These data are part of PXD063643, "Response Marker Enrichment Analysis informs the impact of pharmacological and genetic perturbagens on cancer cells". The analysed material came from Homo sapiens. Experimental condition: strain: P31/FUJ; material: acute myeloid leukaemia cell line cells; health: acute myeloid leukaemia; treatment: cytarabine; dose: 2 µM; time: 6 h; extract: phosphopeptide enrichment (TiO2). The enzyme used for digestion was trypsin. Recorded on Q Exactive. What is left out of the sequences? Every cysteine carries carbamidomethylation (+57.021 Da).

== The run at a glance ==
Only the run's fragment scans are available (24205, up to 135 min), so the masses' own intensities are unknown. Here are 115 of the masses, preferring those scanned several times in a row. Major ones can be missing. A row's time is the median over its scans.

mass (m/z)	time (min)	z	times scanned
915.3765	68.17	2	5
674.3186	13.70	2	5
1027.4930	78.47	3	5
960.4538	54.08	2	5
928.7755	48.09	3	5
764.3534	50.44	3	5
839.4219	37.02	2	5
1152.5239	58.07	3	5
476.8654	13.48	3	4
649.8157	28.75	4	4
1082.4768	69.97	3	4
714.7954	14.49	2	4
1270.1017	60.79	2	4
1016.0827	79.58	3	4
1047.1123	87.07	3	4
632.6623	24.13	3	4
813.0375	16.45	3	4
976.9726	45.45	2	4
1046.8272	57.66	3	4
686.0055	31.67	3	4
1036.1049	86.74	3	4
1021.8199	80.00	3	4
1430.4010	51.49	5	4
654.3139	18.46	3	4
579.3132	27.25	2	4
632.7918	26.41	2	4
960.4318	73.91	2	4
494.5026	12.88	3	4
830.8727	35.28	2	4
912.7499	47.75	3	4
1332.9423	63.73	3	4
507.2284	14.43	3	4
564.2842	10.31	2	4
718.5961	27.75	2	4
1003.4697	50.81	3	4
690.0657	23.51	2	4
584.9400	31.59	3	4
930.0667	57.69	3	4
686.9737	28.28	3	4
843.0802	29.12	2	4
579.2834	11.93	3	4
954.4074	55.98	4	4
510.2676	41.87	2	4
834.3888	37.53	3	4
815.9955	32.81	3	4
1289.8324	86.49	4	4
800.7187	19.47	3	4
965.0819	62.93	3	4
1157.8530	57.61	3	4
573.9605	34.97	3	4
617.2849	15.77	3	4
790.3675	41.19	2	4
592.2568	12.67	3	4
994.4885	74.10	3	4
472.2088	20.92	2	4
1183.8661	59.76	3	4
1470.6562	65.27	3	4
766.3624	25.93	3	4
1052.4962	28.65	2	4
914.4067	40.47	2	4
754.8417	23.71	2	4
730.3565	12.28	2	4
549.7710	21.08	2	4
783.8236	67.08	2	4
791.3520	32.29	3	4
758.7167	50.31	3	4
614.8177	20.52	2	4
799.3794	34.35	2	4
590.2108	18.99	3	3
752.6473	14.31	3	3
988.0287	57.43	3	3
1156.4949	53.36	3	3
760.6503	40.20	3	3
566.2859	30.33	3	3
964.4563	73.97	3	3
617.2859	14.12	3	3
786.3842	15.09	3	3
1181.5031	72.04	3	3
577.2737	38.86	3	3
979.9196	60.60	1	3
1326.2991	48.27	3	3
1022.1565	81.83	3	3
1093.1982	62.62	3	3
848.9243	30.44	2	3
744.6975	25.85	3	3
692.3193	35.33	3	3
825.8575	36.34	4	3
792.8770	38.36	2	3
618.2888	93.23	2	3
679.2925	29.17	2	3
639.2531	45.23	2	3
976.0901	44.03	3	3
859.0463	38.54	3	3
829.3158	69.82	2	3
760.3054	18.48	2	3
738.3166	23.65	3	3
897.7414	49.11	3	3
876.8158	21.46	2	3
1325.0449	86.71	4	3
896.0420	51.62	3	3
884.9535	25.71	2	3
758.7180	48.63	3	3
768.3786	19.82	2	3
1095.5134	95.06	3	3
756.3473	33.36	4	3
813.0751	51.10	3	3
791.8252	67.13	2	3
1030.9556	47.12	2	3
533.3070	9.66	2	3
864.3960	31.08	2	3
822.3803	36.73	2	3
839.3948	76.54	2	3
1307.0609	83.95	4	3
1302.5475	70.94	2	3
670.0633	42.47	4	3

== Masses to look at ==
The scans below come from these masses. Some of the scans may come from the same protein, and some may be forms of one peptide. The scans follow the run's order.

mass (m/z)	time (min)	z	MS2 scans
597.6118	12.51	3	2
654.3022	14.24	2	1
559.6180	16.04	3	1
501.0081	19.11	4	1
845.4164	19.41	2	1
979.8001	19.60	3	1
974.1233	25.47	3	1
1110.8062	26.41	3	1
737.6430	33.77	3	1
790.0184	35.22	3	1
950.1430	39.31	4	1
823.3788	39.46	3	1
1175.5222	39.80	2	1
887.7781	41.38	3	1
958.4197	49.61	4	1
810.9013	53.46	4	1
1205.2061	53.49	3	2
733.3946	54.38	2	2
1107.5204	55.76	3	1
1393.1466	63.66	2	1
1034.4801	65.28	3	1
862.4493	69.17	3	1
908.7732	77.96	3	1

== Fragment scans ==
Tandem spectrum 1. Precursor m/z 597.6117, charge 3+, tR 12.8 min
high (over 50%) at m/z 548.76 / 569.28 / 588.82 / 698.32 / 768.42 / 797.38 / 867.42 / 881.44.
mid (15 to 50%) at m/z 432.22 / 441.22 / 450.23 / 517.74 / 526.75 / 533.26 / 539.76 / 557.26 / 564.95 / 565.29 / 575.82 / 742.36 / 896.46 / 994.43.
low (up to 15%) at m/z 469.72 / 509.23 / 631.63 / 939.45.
What each peak is:
- 432.22: y3+
- 548.76: y10-NH3++
- 557.26: y10++
- 564.95: parent-H3PO4+++
- 565.29: parent-H3PO4+++ isotope
- 569.28: y4+
- 698.32: y5+
- 797.38: y6+
- 896.46: b10-H3PO4+
- 939.45: y8+
- 994.43: b10+
Top hit: RPAS[Phospho]VSSSAAVEHEQR
Conf.: uncertain
Other possibilities: RPASVS[Phospho]SSAAVEHEQR (outside chance); RPASVSSS[Phospho]AAVEHEQR (outside chance); RPASVSS[Phospho]SAAVEHEQR (outside chance)
The peaks do not settle the modification site.
From: Interferon regulatory factor 2-binding protein 2 (IRF2BP2, Q7Z5L9)

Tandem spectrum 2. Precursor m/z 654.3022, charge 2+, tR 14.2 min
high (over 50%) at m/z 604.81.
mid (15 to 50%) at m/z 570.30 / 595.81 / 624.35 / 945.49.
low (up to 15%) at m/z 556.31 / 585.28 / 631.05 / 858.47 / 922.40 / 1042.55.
What each peak is:
- 570.30: y11++
- 585.28: b6-H3PO4+
- 604.81: parent-H3PO4++
- 624.35: y6+
- 858.47: y8+
- 945.49: y9+
- 1042.55: y10+
Top hit: S[Phospho]PPSPHPSPPAR at M+1
Conf.: probable
From: Centlein (CNTLN, Q9NXG0)

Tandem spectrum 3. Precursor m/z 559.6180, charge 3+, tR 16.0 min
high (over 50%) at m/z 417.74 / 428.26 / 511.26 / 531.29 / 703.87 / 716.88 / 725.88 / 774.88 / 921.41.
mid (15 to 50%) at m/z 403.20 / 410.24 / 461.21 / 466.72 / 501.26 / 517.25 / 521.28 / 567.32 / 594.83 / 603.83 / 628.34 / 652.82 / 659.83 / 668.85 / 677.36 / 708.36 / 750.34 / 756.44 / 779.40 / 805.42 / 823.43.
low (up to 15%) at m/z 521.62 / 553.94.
What each peak is:
- 410.24: y4-H2O+
- 428.26: y4+
- 461.21: y8++
- 531.29: b5+
- 553.94: parent-NH3+++
- 603.83: y12-H3PO4++
- 628.34: b6+
- 652.82: y12++
- 677.36: y13-H3PO4++
- 716.88: b14-H3PO4++
- 725.88: y14-H3PO4++
- 756.44: b7+
- 774.88: y14++
- 823.43: y8-H3PO4+
- 921.41: y8+
Top hit: KPFSAPKPQTS[Phospho]PSPK
Conf.: favoured
Other possibilities: KPFSAPKPQT[Phospho]SPSPK (outside chance); KPFSAPKPQTSPS[Phospho]PK (outside chance)
The peaks do not settle the modification site.
From: Adenylyl cyclase-associated protein 1 (CAP1, Q01518)

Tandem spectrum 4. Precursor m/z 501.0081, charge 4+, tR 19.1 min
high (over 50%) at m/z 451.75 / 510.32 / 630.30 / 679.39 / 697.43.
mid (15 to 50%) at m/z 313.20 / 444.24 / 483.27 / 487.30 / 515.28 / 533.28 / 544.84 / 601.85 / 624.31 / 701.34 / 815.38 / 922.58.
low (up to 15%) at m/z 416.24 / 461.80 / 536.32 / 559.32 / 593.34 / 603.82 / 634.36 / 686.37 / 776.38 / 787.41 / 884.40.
What each peak is:
- 313.20: b3+
- 416.24: a4+
- 444.24: b4+
- 461.80: y8++
- 487.30: y4+
- 510.32: y9++
- 515.28: b5+
- 544.84: y10-H3PO4++
- 601.85: y11-H3PO4++
- 630.30: b6+
- 686.37: y12++
- 697.43: y6+
- 701.34: b7+
- 815.38: b8+
- 884.40: b9-H3PO4+
- 922.58: y8+
Top hit: RVGMADANS[Phospho]PPKPLSKPR
Conf.: secure
From: DNA (cytosine-5)-methyltransferase 1 (DNMT1, P26358)

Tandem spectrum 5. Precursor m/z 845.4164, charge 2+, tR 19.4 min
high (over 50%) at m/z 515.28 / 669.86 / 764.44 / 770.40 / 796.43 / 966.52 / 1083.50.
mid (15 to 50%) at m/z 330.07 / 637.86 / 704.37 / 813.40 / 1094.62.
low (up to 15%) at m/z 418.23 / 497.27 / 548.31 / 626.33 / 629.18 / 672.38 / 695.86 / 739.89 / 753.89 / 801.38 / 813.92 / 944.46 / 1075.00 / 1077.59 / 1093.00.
What each peak is:
- 418.23: y4+
- 497.27: y5-H2O+
- 515.28: y5+
- 626.33: b6-H3PO4+
- 637.86: y13-CH4SO++
- 669.86: y13++
- 704.37: y14-H3PO4++
- 739.89: y15-H3PO4++
- 770.40: y8+
- 796.43: parent-H3PO4++
- 966.52: y10+
- 1077.59: b11-H3PO4+
- 1094.62: y11+
Top hit: LAS[Phospho]PM[Oxidation]KPVPGTPPSSK
Conf.: secure
From: Mediator of RNA polymerase II transcription subunit 1 (MED1, Q15648)

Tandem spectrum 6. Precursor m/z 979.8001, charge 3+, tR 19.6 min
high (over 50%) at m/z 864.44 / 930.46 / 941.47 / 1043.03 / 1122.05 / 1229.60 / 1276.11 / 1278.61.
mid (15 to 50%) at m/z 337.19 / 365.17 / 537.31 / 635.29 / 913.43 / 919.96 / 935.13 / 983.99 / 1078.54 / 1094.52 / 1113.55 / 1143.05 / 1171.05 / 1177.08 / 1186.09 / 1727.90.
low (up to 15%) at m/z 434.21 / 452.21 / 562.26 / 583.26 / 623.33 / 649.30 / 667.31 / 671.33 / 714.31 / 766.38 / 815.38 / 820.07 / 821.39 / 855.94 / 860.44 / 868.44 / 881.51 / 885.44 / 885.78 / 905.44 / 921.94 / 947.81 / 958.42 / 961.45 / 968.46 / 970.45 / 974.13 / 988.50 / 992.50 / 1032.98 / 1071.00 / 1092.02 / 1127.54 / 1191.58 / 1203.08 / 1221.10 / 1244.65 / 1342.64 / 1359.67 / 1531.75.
What each peak is:
- 452.21: b5-NH3+
- 537.31: y5-H3PO4+
- 635.29: y5+
- 667.31: b7-NH3+
- 766.38: y14-H3PO4++
- 815.38: y14++
- 860.44: y8-H3PO4+
- 864.44: y16-H3PO4++
- 913.43: y16++
- 958.42: y8+
- 968.46: y17-H2O++
- 974.13: parent-NH3+++
- 988.50: y9-H3PO4+
- 992.50: y18-H3PO4++
- 1032.98: y18-NH3++
- 1043.03: y19-H3PO4++
- 1078.54: b21-H2O++
- 1092.02: y19++
- 1094.52: b11-H2O+
- 1122.05: y21-H3PO4++
- 1127.54: y20++
- 1143.05: b22-H2O++
- 1171.05: y21++
- 1186.09: y22-H3PO4++
- 1191.58: b12-H2O+
- 1229.60: y23-H3PO4++
- 1244.65: y11-H3PO4+
- 1278.61: y23++
- 1342.64: y11+
- 1359.67: y12-H3PO4+
- 1531.75: y14-H3PO4+
- 1727.90: y16-H3PO4+
Top hit: QGPVSQSATQQPVTADKQQGHEPVS[Phospho]PR
Conf.: secure
From: WW domain-containing adapter protein with coiled-coil (WAC, Q9BTA9)

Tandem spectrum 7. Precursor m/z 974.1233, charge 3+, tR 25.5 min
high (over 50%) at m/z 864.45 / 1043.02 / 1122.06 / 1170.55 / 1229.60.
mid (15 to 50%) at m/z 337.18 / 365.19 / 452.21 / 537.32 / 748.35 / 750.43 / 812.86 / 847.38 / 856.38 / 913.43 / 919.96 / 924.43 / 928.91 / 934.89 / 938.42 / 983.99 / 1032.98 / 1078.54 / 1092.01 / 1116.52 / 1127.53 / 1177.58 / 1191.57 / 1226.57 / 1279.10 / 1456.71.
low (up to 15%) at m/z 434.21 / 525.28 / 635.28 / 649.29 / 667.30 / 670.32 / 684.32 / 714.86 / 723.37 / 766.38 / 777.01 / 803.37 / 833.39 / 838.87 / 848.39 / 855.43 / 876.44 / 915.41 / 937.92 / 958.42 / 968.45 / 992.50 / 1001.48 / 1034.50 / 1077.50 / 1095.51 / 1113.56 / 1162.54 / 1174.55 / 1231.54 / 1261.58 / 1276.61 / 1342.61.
Against scan 6, the neutral mass is about 17.03 Da lighter. The peaks in common include scan 6's y5+, y8+, y16++, y19++ and y20++.
What each peak is:
- 365.19: b4+
- 434.21: b5-H2O+
- 452.21: b5+
- 537.32: y5-H3PO4+
- 635.28: y5+
- 649.29: b7-H2O+
- 667.30: b7+
- 766.38: y14-H3PO4++
- 856.38: y15-NH3++
- 864.45: y16-H3PO4++
- 913.43: y16++
- 958.42: y8+
- 968.45: parent-NH3+++
- 992.50: y18-H3PO4++
- 1001.48: b20-H2O++
- 1032.98: y18-NH3++
- 1043.02: y19-H3PO4++
- 1077.50: b11-H2O+
- 1078.54: y20-H3PO4++
- 1092.01: y19++
- 1095.51: b11+
- 1122.06: y21-H3PO4++
- 1127.53: y20++
- 1162.54: y21-NH3++
- 1174.55: b12-H2O+
- 1226.57: y22-NH3++
- 1229.60: y23-H3PO4++
- 1342.61: y11+
Top hit: [Gln->pyro-Glu]-QGPVSQSATQQPVTADKQQGHEPVS[Phospho]PR
Conf.: probable
From: WW domain-containing adapter protein with coiled-coil (WAC, Q9BTA9)

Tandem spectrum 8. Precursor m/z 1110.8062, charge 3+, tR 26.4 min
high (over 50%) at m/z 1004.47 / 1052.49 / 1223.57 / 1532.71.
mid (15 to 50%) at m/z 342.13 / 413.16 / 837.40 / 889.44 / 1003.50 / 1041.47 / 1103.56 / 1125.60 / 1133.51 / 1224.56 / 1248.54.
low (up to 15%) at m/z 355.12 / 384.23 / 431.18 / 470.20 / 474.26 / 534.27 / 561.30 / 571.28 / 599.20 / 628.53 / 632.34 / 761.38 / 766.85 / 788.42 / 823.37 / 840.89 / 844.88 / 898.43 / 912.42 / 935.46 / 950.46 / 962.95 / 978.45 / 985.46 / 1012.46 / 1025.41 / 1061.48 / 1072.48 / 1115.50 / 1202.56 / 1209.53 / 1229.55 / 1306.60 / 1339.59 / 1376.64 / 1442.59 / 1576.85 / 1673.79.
What each peak is:
- 766.85: y14++
- 898.43: y8+
- 985.46: y9+
- 1041.47: b10+
- 1072.48: y10+
- 1202.56: y11-NH3+
- 1306.60: y12+
- 1532.71: y14+
Top hit: TNSDSALHQSTM[Oxidation]T[Phospho]PTQPESFSSGSQDVHQK at M+2
Conf.: outside chance
Other possibilities: TNSDS[Phospho]ALHQSTM[Oxidation]TPTQPESFSSGSQDVHQK at M+2 (outside chance); T[Phospho]NSDSALHQSTM[Oxidation]TPTQPESFSSGSQDVHQK at M+2 (outside chance); TNS[Phospho]DSALHQSTM[Oxidation]TPTQPESFSSGSQDVHQK at M+2 (outside chance)
The peaks do not settle the modification site.
From: CREB-regulated transcription coactivator 1 (CRTC1, Q6UUV9), if the peptide is right

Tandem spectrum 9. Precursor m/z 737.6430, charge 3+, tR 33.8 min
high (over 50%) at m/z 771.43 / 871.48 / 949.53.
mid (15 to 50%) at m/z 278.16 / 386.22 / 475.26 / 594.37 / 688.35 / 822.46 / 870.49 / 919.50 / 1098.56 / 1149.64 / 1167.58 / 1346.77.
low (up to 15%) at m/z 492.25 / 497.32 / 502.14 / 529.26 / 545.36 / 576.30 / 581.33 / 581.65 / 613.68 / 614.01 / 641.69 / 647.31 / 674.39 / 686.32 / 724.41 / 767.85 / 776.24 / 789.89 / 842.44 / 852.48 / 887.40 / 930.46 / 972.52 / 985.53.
What each peak is:
- 386.22: y6++
- 674.39: y5+
- 686.32: y12-H3PO4++
- 767.85: y13-H3PO4++
- 771.43: y6+
- 870.49: y7+
- 985.53: y8+
Top hit: SAYQEYDS[Phospho]DSDVPEELKR
Conf.: uncertain
Other possibilities: SAYQEYDSDS[Phospho]DVPEELKR (outside chance)
The peaks do not settle the modification site.
From: Syndetin (VPS50, Q96JG6)

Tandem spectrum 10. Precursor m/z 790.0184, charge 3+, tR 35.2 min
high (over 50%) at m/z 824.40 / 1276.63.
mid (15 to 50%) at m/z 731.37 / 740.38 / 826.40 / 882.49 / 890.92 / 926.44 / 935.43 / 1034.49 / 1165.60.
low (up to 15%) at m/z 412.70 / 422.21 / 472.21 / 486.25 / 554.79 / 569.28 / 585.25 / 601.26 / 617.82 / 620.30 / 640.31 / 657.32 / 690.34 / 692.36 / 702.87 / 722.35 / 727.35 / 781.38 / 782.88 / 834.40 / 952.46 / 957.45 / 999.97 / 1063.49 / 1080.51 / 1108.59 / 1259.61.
What each peak is:
- 412.70: y8++
- 422.21: y4+
- 569.28: y5+
- 640.31: y6+
- 702.87: y13++
- 727.35: y7+
- 782.88: y14++
- 824.40: y8+
- 826.40: y15++
- 890.92: y16++
- 926.44: y17++
- 935.43: y9-NH3+
- 952.46: y9+
- 999.97: y18++
- 1034.49: y19-H3PO4++
- 1063.49: y10-NH3+
- 1080.51: y10+
- 1259.61: y12-NH3+
- 1276.63: y12+
Top hit: TTS[Phospho]FAESCKPVQQPSAFGSMK
Conf.: favoured
Other possibilities: T[Phospho]TSFAESCKPVQQPSAFGSMK (outside chance); TT[Phospho]SFAESCKPVQQPSAFGSMK (outside chance)
The peaks do not settle the modification site.
From: Glycogen synthase kinase-3 beta (GSK3B, P49841)

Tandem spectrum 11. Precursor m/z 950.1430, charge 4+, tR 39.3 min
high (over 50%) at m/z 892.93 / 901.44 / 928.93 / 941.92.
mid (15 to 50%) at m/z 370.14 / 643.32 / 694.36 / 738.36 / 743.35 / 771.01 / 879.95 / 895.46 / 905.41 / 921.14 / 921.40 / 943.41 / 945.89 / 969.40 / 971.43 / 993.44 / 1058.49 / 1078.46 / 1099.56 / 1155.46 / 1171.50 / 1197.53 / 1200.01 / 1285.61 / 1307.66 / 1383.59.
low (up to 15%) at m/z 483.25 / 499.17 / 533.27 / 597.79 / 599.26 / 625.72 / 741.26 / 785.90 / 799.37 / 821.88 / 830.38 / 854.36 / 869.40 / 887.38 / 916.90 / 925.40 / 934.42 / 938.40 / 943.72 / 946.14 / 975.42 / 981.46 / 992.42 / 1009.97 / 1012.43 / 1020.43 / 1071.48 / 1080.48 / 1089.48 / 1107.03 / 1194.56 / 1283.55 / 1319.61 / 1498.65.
What each peak is:
- 499.17: b4-NH3+
- 533.27: y5-H3PO4+
- 599.26: y10++
- 643.32: y12-H3PO4++
- 741.26: b6-H2O+
- 854.36: b7-H2O+
- 895.46: y8-H3PO4+
- 945.89: parent-NH3++++
- 946.14: parent-NH3++++ isotope
- 969.40: b8-H2O+
- 971.43: y18-H3PO4++
- 975.42: y8-H2O+
- 993.44: y8+
- 1012.43: b19-H2O++
- 1020.43: y18++
- 1099.56: y10-H3PO4+
- 1155.46: b10-H2O+
- 1171.50: y22-H3PO4++
- 1197.53: y10+
- 1200.01: y23-H3PO4++
- 1283.55: b11-H2O+
- 1285.61: y12-H3PO4+
- 1383.59: y12+
- 1498.65: y13+
Top hit: QEEEQDLDGEKGPSSEGPEEEDGEGFSFKYS[Phospho]PGK
Conf.: uncertain
From: Matrix-remodeling-associated protein 7 (MXRA7, P84157), if the peptide is right

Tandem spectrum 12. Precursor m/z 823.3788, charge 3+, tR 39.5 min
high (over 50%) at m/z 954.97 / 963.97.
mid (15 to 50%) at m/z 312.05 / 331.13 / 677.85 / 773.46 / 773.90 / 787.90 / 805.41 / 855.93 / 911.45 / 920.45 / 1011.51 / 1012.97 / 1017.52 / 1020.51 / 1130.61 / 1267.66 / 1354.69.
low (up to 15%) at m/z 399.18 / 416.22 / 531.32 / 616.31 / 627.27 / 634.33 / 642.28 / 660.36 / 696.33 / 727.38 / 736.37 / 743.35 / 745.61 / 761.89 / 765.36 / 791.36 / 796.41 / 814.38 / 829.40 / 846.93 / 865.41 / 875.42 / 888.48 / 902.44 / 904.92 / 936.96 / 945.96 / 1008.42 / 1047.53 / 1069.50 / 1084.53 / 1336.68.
What each peak is:
- 331.13: b4+
- 531.32: y4+
- 634.33: y10++
- 642.28: b7-H2O+
- 660.36: y5+
- 677.85: y11++
- 727.38: y12++
- 761.89: y13-H3PO4++
- 773.46: y6+
- 805.41: y14-H3PO4++
- 855.93: y15-H3PO4++
- 888.48: y7+
- 904.92: y15++
- 920.45: y16-H3PO4++
- 963.97: y17-H3PO4++
- 1012.97: y17++
- 1017.52: y8+
- 1020.51: y18-H3PO4++
- 1069.50: y18++
- 1130.61: y9+
- 1267.66: y10+
- 1336.68: y11-H2O+
- 1354.69: y11+
Top hit: GSDALSETSS[Phospho]VSHIEDLEKVER
Conf.: favoured
Other possibilities: GSDALSETS[Phospho]SVSHIEDLEKVER (outside chance)
The peaks do not settle the modification site.
From: Pyridoxal-dependent decarboxylase domain-containing protein 1 (PDXDC1, Q6P996)

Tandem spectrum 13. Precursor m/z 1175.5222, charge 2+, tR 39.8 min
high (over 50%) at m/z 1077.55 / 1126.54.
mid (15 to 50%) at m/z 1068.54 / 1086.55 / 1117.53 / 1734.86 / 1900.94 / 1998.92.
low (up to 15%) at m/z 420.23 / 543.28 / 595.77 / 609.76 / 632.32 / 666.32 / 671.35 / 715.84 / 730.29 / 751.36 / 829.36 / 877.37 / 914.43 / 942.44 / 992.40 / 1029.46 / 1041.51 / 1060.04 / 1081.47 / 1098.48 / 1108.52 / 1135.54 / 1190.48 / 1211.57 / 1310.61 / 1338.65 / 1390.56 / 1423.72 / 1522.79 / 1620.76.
What each peak is:
- 420.23: b4-H3PO4+
- 543.28: y5+
- 632.32: b6-H3PO4+
- 671.35: y6+
- 730.29: b6+
- 829.36: b7+
- 914.43: y8+
- 942.44: b8+
- 1029.46: y9+
- 1041.51: b9+
- 1098.48: y10-H3PO4+
- 1126.54: parent-H3PO4++
- 1211.57: y11-H3PO4+
- 1310.61: y12-H3PO4+
- 1338.65: b12-H3PO4+
- 1423.72: y13-H3PO4+
- 1522.79: y14-H3PO4+
- 1620.76: y14+
- 1734.86: y16-H3PO4+
- 1998.92: y18-H3PO4+
Top hit: RPPS[Phospho]PDVIVLS[Phospho]DNEQPSSPR
Conf.: secure
From: Transcriptional repressor p66-alpha (GATAD2A, Q86YP4)

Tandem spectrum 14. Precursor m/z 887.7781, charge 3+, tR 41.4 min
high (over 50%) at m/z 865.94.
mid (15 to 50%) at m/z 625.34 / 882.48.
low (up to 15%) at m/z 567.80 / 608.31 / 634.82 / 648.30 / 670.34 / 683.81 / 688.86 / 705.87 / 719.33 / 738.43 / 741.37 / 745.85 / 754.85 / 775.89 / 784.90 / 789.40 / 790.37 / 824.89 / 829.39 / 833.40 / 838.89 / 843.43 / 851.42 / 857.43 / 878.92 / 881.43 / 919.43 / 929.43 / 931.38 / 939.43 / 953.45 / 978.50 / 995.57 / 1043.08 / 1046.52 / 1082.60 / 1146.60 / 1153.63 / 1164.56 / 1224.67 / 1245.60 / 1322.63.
What each peak is:
- 608.31: y7-NH3+
- 625.34: y7+
- 634.82: b13-H3PO4++
- 648.30: b12++
- 670.34: b14-H3PO4++
- 683.81: b13++
- 705.87: b15-H3PO4++
- 719.33: b14++
- 738.43: y8+
- 741.37: b16-H3PO4++
- 745.85: b15-H2O++
- 754.85: b15++
- 784.90: b17-H3PO4++
- 790.37: b16++
- 824.89: b17-H2O++
- 833.40: b8-H3PO4+
- 881.43: b18-H2O++
- 882.48: y10+
- 931.38: b8+
- 953.45: b20-H2O++
- 995.57: y11+
- 1043.08: y23++
- 1082.60: y12+
- 1153.63: y13+
- 1164.56: b25-NH3++
- 1224.67: y14+
Top hit: GSQHS[Phospho]PTRPPVAAAAASLGSLPGPGAAR
Conf.: favoured
Other possibilities: GS[Phospho]QHSPTRPPVAAAAASLGSLPGPGAAR (outside chance)
The peaks do not settle the modification site.
From: Glucocorticoid-induced transcript 1 protein (GLCCI1, Q86VQ1)

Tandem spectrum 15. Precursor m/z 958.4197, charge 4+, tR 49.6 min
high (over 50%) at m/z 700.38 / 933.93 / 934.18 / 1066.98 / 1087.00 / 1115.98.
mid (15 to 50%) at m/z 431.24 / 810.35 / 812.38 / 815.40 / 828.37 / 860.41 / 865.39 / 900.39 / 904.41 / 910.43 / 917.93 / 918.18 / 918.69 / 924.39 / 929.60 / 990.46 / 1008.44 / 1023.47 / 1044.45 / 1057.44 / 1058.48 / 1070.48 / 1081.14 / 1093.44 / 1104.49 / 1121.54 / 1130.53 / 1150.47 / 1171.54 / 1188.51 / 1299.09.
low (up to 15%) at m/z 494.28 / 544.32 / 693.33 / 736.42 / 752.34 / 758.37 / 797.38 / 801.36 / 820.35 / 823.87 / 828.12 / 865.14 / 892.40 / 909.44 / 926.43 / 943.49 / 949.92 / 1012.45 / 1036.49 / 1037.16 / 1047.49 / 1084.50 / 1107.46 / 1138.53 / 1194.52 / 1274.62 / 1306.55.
What each peak is:
- 693.33: y11-H2O++
- 700.38: y5+
- 815.40: y6+
- 865.39: y14-NH3++
- 933.93: parent-H3PO4++++
- 934.18: parent-H3PO4++++ isotope
- 943.49: y7+
- 1044.45: b25+++
- 1058.48: b17-H3PO4++
- 1066.98: y17-H2O++
- 1107.46: b17++
- 1115.98: y18-NH3++
- 1299.09: y21-NH3++
Top hit: LYFHS[Phospho]DTCLPLRPQEM[Oxidation]EVDSEDEKDPEWLR
Conf.: outside chance
Other possibilities: LY[Phospho]FHSDTCLPLRPQEM[Oxidation]EVDSEDEKDPEWLR (outside chance); LYFHSDTCLPLRPQEM[Oxidation]EVDS[Phospho]EDEKDPEWLR (outside chance); LYFHSDT[Phospho]CLPLRPQEM[Oxidation]EVDSEDEKDPEWLR (outside chance)
The peaks do not settle the modification site.
From: Polycomb protein SUZ12 (SUZ12, Q15022), if the peptide is right

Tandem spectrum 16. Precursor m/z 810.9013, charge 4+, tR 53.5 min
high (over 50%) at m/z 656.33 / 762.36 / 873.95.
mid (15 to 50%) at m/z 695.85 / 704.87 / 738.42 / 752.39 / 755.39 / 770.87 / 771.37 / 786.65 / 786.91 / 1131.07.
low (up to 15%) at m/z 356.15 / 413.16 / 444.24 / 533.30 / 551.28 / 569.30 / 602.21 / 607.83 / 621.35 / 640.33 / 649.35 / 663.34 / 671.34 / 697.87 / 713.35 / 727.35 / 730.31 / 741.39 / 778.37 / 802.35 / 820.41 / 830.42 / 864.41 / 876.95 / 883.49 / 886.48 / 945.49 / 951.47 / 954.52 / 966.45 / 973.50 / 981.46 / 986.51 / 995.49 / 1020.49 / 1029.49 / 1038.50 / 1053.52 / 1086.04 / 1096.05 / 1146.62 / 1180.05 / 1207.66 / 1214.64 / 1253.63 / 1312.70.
What each peak is:
- 356.15: b3+
- 413.16: internal PDEA
- 444.24: y4+
- 602.21: b5+
- 621.35: y12++
- 656.33: y6+
- 695.85: b12++
- 730.31: b6+
- 752.39: b13++
- 755.39: y7+
- 762.36: y14++
- 770.87: y15-H3PO4++
- 771.37: y15-H3PO4++ isotope
- 820.41: y16-H3PO4++
- 876.95: y17-H3PO4++
- 883.49: y8+
- 945.49: y18-H3PO4++
- 951.47: b17-H3PO4++
- 954.52: y9+
- 1038.50: b19-H3PO4++
- 1053.52: b9+
- 1253.63: b11+
Top hit: PEEMDKPLISLHLVDS[Phospho]DSSLAKVPDEAPK
Conf.: favoured
Other possibilities: PEEMDKPLISLHLVDSDSS[Phospho]LAKVPDEAPK (outside chance); PEEMDKPLISLHLVDSDS[Phospho]SLAKVPDEAPK (outside chance)
The peaks do not settle the modification site.
From: Metalloreductase STEAP3 (STEAP3, Q658P3)

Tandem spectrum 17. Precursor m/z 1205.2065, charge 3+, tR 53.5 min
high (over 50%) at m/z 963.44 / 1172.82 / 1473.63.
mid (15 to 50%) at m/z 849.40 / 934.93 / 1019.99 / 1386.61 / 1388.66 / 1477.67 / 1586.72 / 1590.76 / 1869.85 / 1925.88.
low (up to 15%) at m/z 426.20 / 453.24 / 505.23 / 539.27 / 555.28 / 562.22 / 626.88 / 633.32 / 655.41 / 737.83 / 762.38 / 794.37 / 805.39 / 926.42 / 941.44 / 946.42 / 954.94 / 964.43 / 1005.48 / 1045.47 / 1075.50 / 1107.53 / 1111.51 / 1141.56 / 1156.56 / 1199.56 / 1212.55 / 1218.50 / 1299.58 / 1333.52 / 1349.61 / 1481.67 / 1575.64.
What each peak is:
- 505.23: y4+
- 555.28: b5-H2O+
- 762.38: y6+
- 849.40: y7+
- 926.42: y17-NH3++
- 934.93: y17++
- 946.42: y8-H2O+
- 954.94: y18-NH3++
- 963.44: y18++
- 964.43: y8+
- 1019.99: y19++
- 1075.50: y20-H2O++
- 1111.51: y9+
- 1212.55: y10+
- 1218.50: b10+
- 1299.58: y11+
- 1333.52: b11+
- 1386.61: y12+
- 1473.63: y13+
- 1477.67: y26++
- 1575.64: b13+
- 1586.72: y14+
- 1925.88: y18+
Top hit: KISEN[Deamidated]SY[Phospho]SLDDLEIGPGQLSSSTFDSEKNESR
Conf.: probable
From: LIM domain and actin-binding protein 1 (LIMA1, Q9UHB6)

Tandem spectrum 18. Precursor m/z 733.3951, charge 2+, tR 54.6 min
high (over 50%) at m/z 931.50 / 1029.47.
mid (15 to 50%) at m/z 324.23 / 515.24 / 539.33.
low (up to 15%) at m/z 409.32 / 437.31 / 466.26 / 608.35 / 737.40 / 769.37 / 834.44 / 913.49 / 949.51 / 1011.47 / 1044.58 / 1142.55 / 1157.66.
What each peak is:
- 324.23: b3+
- 409.32: a4+
- 437.31: b4+
- 466.26: y9-H3PO4++
- 515.24: y9++
- 539.33: y5+
- 608.35: y6-H3PO4+
- 737.40: y7-H3PO4+
- 834.44: y8-H3PO4+
- 931.50: y9-H3PO4+
- 1011.47: y9-H2O+
- 1029.47: y9+
- 1044.58: y10-H3PO4+
- 1142.55: y10+
- 1157.66: y11-H3PO4+
Top hit: LPLLPPES[Phospho]PGPLR
Conf.: secure
From: Protein scribble homolog (SCRIB, Q14160)

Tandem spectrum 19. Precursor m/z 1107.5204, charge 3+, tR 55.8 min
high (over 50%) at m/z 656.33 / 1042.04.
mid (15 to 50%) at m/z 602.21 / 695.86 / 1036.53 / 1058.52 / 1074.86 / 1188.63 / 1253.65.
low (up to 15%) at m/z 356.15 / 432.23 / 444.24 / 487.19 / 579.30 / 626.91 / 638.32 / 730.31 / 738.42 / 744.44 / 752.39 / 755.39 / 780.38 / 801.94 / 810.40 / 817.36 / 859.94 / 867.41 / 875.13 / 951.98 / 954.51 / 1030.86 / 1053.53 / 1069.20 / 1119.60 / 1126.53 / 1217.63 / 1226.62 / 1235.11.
What each peak is:
- 356.15: b3+
- 444.24: y4+
- 487.19: b4+
- 602.21: b5+
- 638.32: y6-H2O+
- 656.33: y6+
- 695.86: b12++
- 730.31: b6+
- 752.39: b13++
- 755.39: y7+
- 801.94: b14++
- 954.51: y9+
- 1053.53: b9+
- 1074.86: parent-H3PO4+++
- 1253.65: b11+
Top hit: PEEMDKPLISLHLVDS[Phospho]DS[Phospho]SLAKVPDEAPK
Conf.: outside chance
Other possibilities: PEEMDKPLISLHLVDS[Phospho]DSS[Phospho]LAKVPDEAPK (outside chance); PEEMDKPLISLHLVDSDS[Phospho]S[Phospho]LAKVPDEAPK (outside chance)
The peaks do not settle the modification site.
From: Metalloreductase STEAP3 (STEAP3, Q658P3)

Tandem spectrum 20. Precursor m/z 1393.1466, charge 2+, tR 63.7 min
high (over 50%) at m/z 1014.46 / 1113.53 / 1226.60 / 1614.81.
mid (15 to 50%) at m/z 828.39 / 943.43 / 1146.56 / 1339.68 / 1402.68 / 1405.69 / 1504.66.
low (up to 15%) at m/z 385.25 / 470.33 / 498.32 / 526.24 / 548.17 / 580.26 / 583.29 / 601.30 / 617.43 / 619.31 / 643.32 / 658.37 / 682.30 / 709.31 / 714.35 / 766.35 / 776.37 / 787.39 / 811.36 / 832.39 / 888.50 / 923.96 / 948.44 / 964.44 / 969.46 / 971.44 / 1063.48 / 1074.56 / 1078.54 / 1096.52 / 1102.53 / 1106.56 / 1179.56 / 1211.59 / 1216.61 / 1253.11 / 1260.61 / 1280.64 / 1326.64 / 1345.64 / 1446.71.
What each peak is:
- 643.32: y7+
- 714.35: y8+
- 811.36: y9-NH3+
- 828.39: y9+
- 943.43: y10+
- 1014.46: y11+
- 1096.52: y12-NH3+
- 1113.53: y12+
- 1226.60: y13+
- 1339.68: y14+
Top hit: PEAAQNGQS[Phospho]PMAALILVADNAGGSHASK
Conf.: probable
From: Interferon regulatory factor 2-binding protein 2 (IRF2BP2, Q7Z5L9)

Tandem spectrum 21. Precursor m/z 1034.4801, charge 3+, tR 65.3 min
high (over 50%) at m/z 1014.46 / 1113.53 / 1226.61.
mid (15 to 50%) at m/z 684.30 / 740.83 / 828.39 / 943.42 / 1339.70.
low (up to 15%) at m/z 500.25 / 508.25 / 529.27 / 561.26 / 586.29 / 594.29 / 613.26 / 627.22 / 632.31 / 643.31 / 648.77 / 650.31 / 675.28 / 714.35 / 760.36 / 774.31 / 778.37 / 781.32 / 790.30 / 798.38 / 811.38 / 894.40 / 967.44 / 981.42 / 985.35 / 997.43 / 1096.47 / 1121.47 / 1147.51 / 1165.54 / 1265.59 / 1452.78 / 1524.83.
Compared with scan 20, this peptide measures about 316.14 Da heavier. Recurring here: that scan's y7+, y8+, y9+, y10+, y11+, y12+, y13+ and y14+.
What each peak is:
- 500.25: internal PM[Oxidation]AAL
- 508.25: b5-H2O+
- 529.27: y5+
- 586.29: y6+
- 643.31: y7+
- 650.31: b7-H2O+
- 714.35: y8+
- 778.37: b8-H2O+
- 811.38: y9-NH3+
- 828.39: y9+
- 943.42: y10+
- 997.43: y11-NH3+
- 1014.46: y11+
- 1096.47: b11+
- 1113.53: y12+
- 1226.61: y13+
- 1339.70: y14+
- 1452.78: y15+
Top hit: TTPPEAAQN[Deamidated]GQS[Phospho]PM[Oxidation]AALILVADNAGGSHASK
Conf.: uncertain
Other possibilities: TTPPEAAQNGQS[Phospho]PM[Oxidation]AALILVADNAGGSHASK at M+1 (outside chance); TTPPEAAQNGQ[Deamidated]S[Phospho]PM[Oxidation]AALILVADNAGGSHASK (outside chance)
A deamidated peptide is hard to tell from a heavier isotope of the unmodified one.
From: Interferon regulatory factor 2-binding protein 2 (IRF2BP2, Q7Z5L9)

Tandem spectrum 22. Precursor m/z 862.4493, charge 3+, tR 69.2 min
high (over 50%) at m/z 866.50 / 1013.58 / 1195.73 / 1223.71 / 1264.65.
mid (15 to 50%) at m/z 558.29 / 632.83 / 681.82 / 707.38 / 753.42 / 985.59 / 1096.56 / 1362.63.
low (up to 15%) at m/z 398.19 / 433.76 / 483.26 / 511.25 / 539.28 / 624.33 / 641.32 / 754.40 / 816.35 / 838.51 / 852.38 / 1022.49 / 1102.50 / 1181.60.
What each peak is:
- 511.25: internal PAGDGL
- 558.29: y5+
- 632.83: y13-H3PO4++
- 641.32: y6-H3PO4+
- 681.82: y13++
- 753.42: b7+
- 838.51: a8+
- 852.38: y7+
- 866.50: b8+
- 1013.58: b9+
- 1022.49: y9+
- 1096.56: y11-H3PO4+
- 1223.71: b11+
- 1264.65: y13-H3PO4+
- 1362.63: y13+
Top hit: ERPISLGIFPLPAGDGLLT[Phospho]PDAQK
Conf.: probable
From: C-Jun-amino-terminal kinase-interacting protein 4 (SPAG9, O60271)

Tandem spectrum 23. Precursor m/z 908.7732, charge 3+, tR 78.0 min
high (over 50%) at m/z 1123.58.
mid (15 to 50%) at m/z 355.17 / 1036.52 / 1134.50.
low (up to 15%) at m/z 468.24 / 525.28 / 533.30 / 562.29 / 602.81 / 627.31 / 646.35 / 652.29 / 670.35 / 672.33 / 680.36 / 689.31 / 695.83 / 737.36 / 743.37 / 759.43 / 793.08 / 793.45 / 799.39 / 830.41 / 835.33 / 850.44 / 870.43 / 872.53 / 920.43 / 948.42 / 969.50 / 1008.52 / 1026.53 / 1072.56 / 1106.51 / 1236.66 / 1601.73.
What each peak is:
- 525.28: b5-H3PO4+
- 562.29: y11++
- 670.35: y6+
- 695.83: b12-H3PO4++
- 737.36: b7-H3PO4+
- 799.39: y7+
- 835.33: b7+
- 850.44: b8-H3PO4+
- 870.43: y8+
- 920.43: a8+
- 948.42: b8+
- 969.50: y9+
- 1008.52: y10-H2O+
- 1026.53: y10+
- 1036.52: b9-H3PO4+
- 1123.58: y11+
- 1134.50: b9+
- 1236.66: y12+
- 1601.73: b13+
Top hit: LDRAS[Phospho]PDLWPEQLPGVAEFAASFK
Conf.: probable
From: Protein lin-52 homolog (LIN52, Q52LA3)

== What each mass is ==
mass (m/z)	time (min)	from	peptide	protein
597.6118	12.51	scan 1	RPAS[Phospho]VSSSAAVEHEQR (site uncertain)	IRF2BP2
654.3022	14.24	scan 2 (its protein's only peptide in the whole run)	S[Phospho]PPSPHPSPPAR at M+1	CNTLN (rests on one peptide)
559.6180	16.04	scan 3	KPFSAPKPQTS[Phospho]PSPK (site uncertain)	CAP1
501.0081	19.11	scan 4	RVGMADANS[Phospho]PPKPLSKPR	DNMT1
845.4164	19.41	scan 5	LAS[Phospho]PM[Oxidation]KPVPGTPPSSK	MED1
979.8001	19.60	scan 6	QGPVSQSATQQPVTADKQQGHEPVS[Phospho]PR	WAC
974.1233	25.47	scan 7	[Gln->pyro-Glu]-QGPVSQSATQQPVTADKQQGHEPVS[Phospho]PR	WAC
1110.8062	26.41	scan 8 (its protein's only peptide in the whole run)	TNSDSALHQSTM[Oxidation]T[Phospho]PTQPESFSSGSQDVHQK at M+2 (only a guess)	CRTC1, if the peptide is right (rests on one peptide)
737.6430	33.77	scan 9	SAYQEYDS[Phospho]DSDVPEELKR (site uncertain)	VPS50
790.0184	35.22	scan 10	TTS[Phospho]FAESCKPVQQPSAFGSMK (site uncertain)	GSK3B
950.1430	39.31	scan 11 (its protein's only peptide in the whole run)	QEEEQDLDGEKGPSSEGPEEEDGEGFSFKYS[Phospho]PGK (uncertain)	MXRA7, if the peptide is right (rests on one peptide)
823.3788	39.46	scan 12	GSDALSETSS[Phospho]VSHIEDLEKVER (site uncertain)	PDXDC1
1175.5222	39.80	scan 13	RPPS[Phospho]PDVIVLS[Phospho]DNEQPSSPR	GATAD2A
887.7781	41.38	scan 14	GSQHS[Phospho]PTRPPVAAAAASLGSLPGPGAAR (site uncertain)	GLCCI1
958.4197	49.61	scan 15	LYFHS[Phospho]DTCLPLRPQEM[Oxidation]EVDSEDEKDPEWLR (only a guess)	SUZ12, if the peptide is right
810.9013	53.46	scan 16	PEEMDKPLISLHLVDS[Phospho]DSSLAKVPDEAPK (site uncertain)	STEAP3
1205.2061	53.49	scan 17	KISEN[Deamidated]SY[Phospho]SLDDLEIGPGQLSSSTFDSEKNESR	LIMA1
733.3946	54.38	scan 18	LPLLPPES[Phospho]PGPLR	SCRIB
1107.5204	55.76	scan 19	PEEMDKPLISLHLVDS[Phospho]DS[Phospho]SLAKVPDEAPK (site uncertain)	STEAP3
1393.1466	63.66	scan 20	PEAAQNGQS[Phospho]PMAALILVADNAGGSHASK	IRF2BP2
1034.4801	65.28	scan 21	TTPPEAAQN[Deamidated]GQS[Phospho]PM[Oxidation]AALILVADNAGGSHASK (uncertain)	IRF2BP2
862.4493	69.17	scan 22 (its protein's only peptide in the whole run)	ERPISLGIFPLPAGDGLLT[Phospho]PDAQK	SPAG9 (rests on one peptide)
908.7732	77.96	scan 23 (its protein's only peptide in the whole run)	LDRAS[Phospho]PDLWPEQLPGVAEFAASFK	LIN52 (rests on one peptide)

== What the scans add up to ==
- Scans 1, 20 and 21: 3 peptides of Interferon regulatory factor 2-binding protein 2 (IRF2BP2, Q7Z5L9). These scans cover residues 237-252 and 412-442 of its 587 residues.